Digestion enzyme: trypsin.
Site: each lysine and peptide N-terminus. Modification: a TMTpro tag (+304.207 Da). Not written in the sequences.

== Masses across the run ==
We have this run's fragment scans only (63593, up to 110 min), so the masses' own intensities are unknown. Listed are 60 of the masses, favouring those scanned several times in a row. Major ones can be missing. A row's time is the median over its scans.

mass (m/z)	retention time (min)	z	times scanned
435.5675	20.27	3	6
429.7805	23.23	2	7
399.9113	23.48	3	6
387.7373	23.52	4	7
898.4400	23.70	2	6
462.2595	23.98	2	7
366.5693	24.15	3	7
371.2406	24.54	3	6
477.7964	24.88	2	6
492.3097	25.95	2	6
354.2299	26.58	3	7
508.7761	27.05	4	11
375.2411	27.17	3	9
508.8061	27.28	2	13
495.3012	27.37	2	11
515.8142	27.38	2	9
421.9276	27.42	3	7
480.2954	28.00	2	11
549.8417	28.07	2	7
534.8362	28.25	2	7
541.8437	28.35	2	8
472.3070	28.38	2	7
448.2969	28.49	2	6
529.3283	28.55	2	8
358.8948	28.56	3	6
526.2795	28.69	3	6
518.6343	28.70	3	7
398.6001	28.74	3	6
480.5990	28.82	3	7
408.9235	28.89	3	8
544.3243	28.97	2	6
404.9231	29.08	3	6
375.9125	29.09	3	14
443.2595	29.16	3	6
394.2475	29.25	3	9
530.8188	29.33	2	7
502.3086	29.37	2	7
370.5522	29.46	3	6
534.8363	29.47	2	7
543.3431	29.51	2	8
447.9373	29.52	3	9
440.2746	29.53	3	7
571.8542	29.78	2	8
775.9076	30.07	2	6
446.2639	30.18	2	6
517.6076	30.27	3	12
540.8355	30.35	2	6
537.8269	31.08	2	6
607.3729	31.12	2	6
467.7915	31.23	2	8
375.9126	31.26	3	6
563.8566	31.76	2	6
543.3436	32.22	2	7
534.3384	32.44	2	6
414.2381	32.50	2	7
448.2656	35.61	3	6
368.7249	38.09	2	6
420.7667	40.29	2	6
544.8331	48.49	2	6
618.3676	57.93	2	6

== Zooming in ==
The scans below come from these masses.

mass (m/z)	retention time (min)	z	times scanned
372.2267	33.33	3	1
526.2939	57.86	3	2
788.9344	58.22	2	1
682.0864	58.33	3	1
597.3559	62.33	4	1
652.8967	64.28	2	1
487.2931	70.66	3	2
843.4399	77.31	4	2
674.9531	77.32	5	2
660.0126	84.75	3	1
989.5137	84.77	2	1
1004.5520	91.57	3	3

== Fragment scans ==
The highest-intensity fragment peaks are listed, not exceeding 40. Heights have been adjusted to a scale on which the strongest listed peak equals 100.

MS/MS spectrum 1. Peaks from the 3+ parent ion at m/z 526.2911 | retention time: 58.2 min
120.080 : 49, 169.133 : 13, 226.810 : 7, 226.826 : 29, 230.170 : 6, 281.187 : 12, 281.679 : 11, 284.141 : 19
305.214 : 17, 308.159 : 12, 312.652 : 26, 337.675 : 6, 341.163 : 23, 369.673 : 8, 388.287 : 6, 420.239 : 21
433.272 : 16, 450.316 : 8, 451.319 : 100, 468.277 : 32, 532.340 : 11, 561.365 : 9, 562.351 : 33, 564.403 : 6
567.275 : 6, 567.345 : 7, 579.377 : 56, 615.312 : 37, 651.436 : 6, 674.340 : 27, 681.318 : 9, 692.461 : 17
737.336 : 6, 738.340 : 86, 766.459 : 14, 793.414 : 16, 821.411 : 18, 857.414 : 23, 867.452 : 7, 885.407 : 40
Peak labels: {"120.080": "immonium F", "281.679": "y2-NH3^2+", "305.214": "cleaved tag", "420.239": "b1", "451.319": "y1", "561.365": "y2-H2O", "562.351": "y2-NH3", "567.275": "b2", "579.377": "y2", "674.340": "b5-CH4SO", "681.318": "b4", "692.461": "y3", "738.340": "b5", "821.411": "b6-CH4SO", "857.414": "a6", "885.407": "b6"}
Assignment: DM(ox)GGGFLQK
Posterior probability: 99%

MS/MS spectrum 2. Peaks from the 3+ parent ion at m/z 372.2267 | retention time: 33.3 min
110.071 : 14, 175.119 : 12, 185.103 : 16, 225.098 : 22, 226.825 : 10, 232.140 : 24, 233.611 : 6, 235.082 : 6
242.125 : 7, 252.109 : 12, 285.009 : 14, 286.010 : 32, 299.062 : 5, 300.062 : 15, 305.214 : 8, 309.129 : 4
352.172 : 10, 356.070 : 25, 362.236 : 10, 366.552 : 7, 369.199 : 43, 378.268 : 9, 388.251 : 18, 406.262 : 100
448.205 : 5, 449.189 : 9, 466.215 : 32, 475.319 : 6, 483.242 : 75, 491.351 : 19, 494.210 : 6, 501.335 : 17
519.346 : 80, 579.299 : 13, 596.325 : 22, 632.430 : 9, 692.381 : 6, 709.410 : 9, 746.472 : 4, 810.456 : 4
Peak labels: {"110.071": "immonium H", "175.119": "y1", "185.103": "y3^2+", "232.140": "y2", "233.611": "y4-NH3^2+", "242.125": "y4^2+", "252.109": "int. NH", "305.214": "cleaved tag", "309.129": "int. NHG", "352.172": "y3-NH3", "366.552": "precursor-NH3^3+", "369.199": "y3", "378.268": "a1", "406.262": "b1", "466.215": "y4-NH3", "483.242": "y4", "491.351": "a2", "501.335": "b2-H2O", "519.346": "b2", "579.299": "y5-NH3", "596.325": "y5", "632.430": "b3", "692.381": "y6-NH3", "709.410": "y6", "746.472": "b4"}
Assignment: TLINHGR
Posterior probability: 99%

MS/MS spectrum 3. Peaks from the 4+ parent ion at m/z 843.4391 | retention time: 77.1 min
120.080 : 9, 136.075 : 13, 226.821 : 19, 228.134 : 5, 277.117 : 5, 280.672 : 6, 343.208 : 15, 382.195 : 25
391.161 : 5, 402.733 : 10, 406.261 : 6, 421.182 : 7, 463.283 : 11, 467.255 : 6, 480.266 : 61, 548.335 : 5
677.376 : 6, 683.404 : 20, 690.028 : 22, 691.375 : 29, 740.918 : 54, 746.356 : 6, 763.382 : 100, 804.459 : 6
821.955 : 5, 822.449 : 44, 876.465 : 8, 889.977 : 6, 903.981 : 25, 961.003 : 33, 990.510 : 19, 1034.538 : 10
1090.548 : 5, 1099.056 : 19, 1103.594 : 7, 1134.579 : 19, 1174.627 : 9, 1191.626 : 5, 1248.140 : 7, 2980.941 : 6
Peak labels: {"120.080": "immonium F", "136.075": "immonium Y", "228.134": "int. LN", "277.117": "int. FE", "343.208": "y3", "382.195": "y7^2+", "391.161": "int. NFE", "406.261": "b1", "421.182": "int. PADH", "463.283": "b2", "480.266": "y4", "548.335": "int. KD", "677.376": "int. EKD", "683.404": "b7^2+", "691.375": "b4", "740.918": "b8^2+", "746.356": "y7-NH3", "763.382": "y7", "804.459": "b5", "822.449": "b9^2+", "876.465": "y8", "903.981": "b10^2+", "961.003": "b11^2+", "990.510": "y9", "1034.538": "b12^2+", "1090.548": "b13-NH3^2+", "1099.056": "b13^2+", "1103.594": "y10", "1134.579": "b14^2+", "1174.627": "y11", "1248.140": "b16^2+"}
Assignment: TGPMIEKDYYNFEALNIPADHPAR
Posterior probability: 99%

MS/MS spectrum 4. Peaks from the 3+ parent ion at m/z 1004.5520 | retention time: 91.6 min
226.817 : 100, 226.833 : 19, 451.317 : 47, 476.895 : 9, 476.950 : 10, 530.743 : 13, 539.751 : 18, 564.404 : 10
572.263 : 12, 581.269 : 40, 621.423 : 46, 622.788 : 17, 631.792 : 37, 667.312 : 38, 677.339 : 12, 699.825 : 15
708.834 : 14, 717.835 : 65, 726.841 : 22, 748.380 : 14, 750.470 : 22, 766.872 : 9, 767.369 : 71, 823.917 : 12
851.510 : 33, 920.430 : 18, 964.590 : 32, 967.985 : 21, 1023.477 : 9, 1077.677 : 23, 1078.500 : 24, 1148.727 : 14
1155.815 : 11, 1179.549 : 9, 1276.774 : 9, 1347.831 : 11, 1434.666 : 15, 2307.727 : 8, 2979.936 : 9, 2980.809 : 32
Peak labels: {"451.317": "y1", "564.404": "y2", "621.423": "y3", "677.339": "b4", "748.380": "b5", "750.470": "y4", "851.510": "y5", "920.430": "b7", "964.590": "y6", "1077.677": "y7", "1078.500": "b9", "1148.727": "y8", "1179.549": "b10", "1276.774": "y9", "1347.831": "y10", "1434.666": "b13-H2O"}
Assignment: AN(deam)DAAGDGTTTATVLAQAIITEGLK
Posterior probability: 95%

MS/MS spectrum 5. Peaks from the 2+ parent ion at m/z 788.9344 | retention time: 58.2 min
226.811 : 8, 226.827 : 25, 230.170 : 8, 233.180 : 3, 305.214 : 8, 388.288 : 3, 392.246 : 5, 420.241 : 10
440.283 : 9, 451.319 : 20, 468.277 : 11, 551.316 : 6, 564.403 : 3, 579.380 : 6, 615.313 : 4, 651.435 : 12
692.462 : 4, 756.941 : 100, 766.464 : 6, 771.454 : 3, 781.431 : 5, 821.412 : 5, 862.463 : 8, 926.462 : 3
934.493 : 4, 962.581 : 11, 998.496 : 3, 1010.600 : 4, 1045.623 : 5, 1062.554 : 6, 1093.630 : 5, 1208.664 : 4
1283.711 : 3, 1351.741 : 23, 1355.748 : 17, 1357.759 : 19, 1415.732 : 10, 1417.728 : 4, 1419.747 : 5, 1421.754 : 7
The same neutral mass as scan 1, at another charge and at about the same time. Recurring here: scan 1's b1, y1, y2 and y3.
Peak labels: {"305.214": "cleaved tag", "392.246": "a1", "420.241": "b1", "451.319": "y1", "579.380": "y2", "692.462": "y3", "756.941": "precursor-CH4SO^2+", "821.412": "b6-CH4SO", "934.493": "b7-CH4SO", "998.496": "b7", "1010.600": "y7", "1062.554": "b8-CH4SO", "1093.630": "y8-CH4SO"}
Assignment: DM(ox)GGGFLQK
Posterior probability: 90%

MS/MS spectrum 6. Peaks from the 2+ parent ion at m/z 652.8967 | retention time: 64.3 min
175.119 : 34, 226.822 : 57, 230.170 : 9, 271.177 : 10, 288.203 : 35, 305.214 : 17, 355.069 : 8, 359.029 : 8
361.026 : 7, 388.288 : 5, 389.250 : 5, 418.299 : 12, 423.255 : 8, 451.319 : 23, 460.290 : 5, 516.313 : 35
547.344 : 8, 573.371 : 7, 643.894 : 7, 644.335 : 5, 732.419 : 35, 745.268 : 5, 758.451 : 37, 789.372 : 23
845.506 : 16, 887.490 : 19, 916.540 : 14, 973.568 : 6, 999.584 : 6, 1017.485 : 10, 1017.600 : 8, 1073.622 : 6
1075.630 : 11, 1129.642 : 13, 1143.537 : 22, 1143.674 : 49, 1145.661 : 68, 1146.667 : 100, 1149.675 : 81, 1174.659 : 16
Peak labels: {"175.119": "y1", "271.177": "y2-NH3", "288.203": "y2", "305.214": "cleaved tag", "389.250": "y3", "418.299": "b1", "460.290": "y4", "547.344": "b2", "573.371": "y5", "643.894": "precursor-H2O^2+", "732.419": "b4", "758.451": "y7", "845.506": "b5", "887.490": "y8", "916.540": "b6", "999.584": "b7-H2O", "1017.600": "b7"}
Assignment: LEGQLATLR
Posterior probability: 99%

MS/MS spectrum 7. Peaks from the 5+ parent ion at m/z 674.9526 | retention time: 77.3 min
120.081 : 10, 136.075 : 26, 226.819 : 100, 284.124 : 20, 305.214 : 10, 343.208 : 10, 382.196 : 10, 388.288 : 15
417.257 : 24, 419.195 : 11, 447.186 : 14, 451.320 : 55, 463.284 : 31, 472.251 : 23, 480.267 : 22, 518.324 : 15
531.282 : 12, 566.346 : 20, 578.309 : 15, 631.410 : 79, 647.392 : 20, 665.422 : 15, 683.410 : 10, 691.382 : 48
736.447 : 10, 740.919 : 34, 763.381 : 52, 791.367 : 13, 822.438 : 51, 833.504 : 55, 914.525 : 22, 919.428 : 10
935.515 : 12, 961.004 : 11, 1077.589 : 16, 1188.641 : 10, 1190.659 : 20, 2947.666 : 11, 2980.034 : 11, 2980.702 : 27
The same neutral mass as scan 3, in a different charge state and at about the same time. Shared peaks include that scan's b4, b7^2+, b8^2+, b11^2+, y3, y4, y7 and y7^2+.
Peak labels: {"120.081": "immonium F", "136.075": "immonium Y", "284.124": "int. PAD", "305.214": "cleaved tag", "343.208": "y3", "382.196": "y7^2+", "463.284": "b2", "480.267": "y4", "683.410": "b7^2+", "691.382": "b4", "740.919": "b8^2+", "763.381": "y7", "961.004": "b11^2+"}
Assignment: TGPMIEKDYYNFEALNIPADHPAR
Posterior probability: 90%
Further peaks fit a co-eluting peptide: GGVIPGEYIPAVDK [z=3] - y1 451.320, b3 518.324, y2 566.346, b4 631.410, y4 736.447, y5 833.504, b7 914.525, b8 1077.589

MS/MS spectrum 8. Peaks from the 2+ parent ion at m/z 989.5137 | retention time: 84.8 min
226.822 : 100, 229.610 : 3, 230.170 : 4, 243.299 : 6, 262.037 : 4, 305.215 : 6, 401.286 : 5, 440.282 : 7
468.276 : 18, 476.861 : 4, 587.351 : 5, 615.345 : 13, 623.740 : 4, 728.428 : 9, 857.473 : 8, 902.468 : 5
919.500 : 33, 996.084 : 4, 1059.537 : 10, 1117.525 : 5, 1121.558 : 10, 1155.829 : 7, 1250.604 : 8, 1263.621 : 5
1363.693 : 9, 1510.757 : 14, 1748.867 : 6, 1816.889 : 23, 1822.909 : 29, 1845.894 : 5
Peak labels: {"305.215": "cleaved tag", "401.286": "y3", "440.282": "a1", "468.276": "b1", "587.351": "y5", "615.345": "b2", "728.428": "b3", "857.473": "b4", "902.468": "y8-NH3", "919.500": "y8", "1059.537": "b6", "1121.558": "y10", "1250.604": "y11", "1263.621": "b8", "1363.693": "y12", "1510.757": "y13"}
Assignment: YFLESDFGQGEILR
Posterior probability: 99%

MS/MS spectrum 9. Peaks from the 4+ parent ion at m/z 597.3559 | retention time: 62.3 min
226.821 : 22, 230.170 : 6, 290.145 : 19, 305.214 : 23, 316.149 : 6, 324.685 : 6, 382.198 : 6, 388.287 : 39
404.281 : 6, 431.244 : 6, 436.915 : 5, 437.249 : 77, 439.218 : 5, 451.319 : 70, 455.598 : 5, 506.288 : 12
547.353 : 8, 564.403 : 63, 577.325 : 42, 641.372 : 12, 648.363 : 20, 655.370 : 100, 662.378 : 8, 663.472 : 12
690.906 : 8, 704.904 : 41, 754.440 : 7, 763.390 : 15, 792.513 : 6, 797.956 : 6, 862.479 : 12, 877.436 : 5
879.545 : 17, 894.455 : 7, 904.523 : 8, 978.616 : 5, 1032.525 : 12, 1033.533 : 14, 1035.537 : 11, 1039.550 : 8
Peak labels: {"305.214": "cleaved tag", "316.149": "int. VSE", "451.319": "y1", "506.288": "b3", "547.353": "int. NK", "564.403": "y2", "577.325": "b4", "648.363": "b5", "655.370": "b8^2+", "662.378": "int. DNK", "663.472": "y3", "704.904": "b9^2+", "754.440": "b10^2+", "763.390": "b6", "792.513": "y4", "797.956": "b11^2+", "862.479": "b12^2+", "877.436": "b7", "879.545": "y5", "978.616": "y6"}
Assignment: SGGAADNKVVSEVIK
Posterior probability: 99%

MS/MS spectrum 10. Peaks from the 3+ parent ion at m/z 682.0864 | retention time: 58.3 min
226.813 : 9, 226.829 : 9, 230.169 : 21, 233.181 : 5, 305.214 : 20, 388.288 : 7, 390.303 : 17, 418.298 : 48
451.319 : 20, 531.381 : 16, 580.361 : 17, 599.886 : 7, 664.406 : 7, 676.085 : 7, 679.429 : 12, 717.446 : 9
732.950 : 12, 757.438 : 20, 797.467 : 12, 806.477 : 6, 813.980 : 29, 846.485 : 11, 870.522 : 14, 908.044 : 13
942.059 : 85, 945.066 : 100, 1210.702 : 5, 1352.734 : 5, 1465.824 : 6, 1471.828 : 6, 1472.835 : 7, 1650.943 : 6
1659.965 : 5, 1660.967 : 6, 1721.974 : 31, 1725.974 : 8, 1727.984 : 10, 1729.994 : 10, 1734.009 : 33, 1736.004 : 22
Peak labels: {"305.214": "cleaved tag", "390.303": "a1", "418.298": "b1", "451.319": "y1", "531.381": "b2", "580.361": "y2", "599.886": "y5^2+", "664.406": "y6^2+", "676.085": "precursor-H2O^3+", "679.429": "y3", "717.446": "b4", "732.950": "b8^2+", "757.438": "y8^2+", "797.467": "b9^2+", "813.980": "y9^2+", "846.485": "b5"}
Assignment: IIGEESKVEK
Posterior probability: 99%

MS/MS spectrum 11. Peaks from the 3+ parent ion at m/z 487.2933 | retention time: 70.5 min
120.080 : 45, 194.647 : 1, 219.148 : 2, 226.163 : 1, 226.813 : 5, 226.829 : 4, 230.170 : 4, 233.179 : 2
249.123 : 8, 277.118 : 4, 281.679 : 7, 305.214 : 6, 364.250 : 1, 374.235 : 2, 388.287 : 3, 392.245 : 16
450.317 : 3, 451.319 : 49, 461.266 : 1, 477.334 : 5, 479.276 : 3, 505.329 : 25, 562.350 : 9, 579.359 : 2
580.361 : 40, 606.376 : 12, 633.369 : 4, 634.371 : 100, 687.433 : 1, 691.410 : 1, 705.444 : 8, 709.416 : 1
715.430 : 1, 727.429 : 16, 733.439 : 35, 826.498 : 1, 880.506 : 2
Peak labels: {"120.080": "immonium F", "226.163": "y1^2+", "249.123": "int. FE-CO", "277.118": "int. FE", "281.679": "y2-H2O^2+", "305.214": "cleaved tag", "364.250": "a1", "392.245": "b1", "451.319": "y1", "477.334": "a2", "505.329": "b2", "562.350": "y2-H2O", "580.361": "y2", "606.376": "a3", "634.371": "b3", "705.444": "a4", "709.416": "y3-H2O", "715.430": "b4-H2O", "727.429": "y3", "733.439": "b4", "826.498": "y4", "880.506": "b5"}
Assignment: SLEVFEK
Posterior probability: 99%

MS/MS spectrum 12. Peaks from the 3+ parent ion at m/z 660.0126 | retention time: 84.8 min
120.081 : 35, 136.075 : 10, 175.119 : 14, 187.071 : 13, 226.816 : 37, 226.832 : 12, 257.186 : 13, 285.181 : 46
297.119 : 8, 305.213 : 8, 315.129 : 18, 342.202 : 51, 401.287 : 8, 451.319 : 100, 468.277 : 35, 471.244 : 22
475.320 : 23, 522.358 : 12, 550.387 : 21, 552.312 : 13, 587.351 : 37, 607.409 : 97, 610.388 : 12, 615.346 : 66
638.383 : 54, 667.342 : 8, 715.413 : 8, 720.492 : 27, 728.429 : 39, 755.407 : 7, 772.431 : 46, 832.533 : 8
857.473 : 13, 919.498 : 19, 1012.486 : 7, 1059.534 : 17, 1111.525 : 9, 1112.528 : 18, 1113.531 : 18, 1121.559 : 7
Same neutral mass as scan 8, in a different charge state and at about the same time. The peaks in common include scan 8's b2, b3, b4, b6, y3, y5, y8 and y10.
Peak labels: {"120.081": "immonium F", "136.075": "immonium Y", "175.119": "y1", "297.119": "int. QGE-H2O", "305.213": "cleaved tag", "315.129": "int. QGE", "401.287": "y3", "468.277": "b1", "587.351": "y5", "615.346": "b2", "715.413": "y6", "728.429": "b3", "755.407": "y7-NH3", "772.431": "y7", "857.473": "b4", "919.498": "y8", "1059.534": "b6", "1121.559": "y10"}
Assignment: YFLESDFGQGEILR
Posterior probability: 99%

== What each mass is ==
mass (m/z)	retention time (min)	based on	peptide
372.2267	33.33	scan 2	TLINHGR
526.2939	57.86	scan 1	DM(ox)GGGFLQK
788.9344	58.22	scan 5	DM(ox)GGGFLQK
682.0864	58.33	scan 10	IIGEESKVEK
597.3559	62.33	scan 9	SGGAADNKVVSEVIK
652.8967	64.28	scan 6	LEGQLATLR
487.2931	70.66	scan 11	SLEVFEK
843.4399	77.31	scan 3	TGPMIEKDYYNFEALNIPADHPAR
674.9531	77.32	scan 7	TGPMIEKDYYNFEALNIPADHPAR
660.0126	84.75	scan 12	YFLESDFGQGEILR
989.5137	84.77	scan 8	YFLESDFGQGEILR
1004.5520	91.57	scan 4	AN(deam)DAAGDGTTTATVLAQAIITEGLK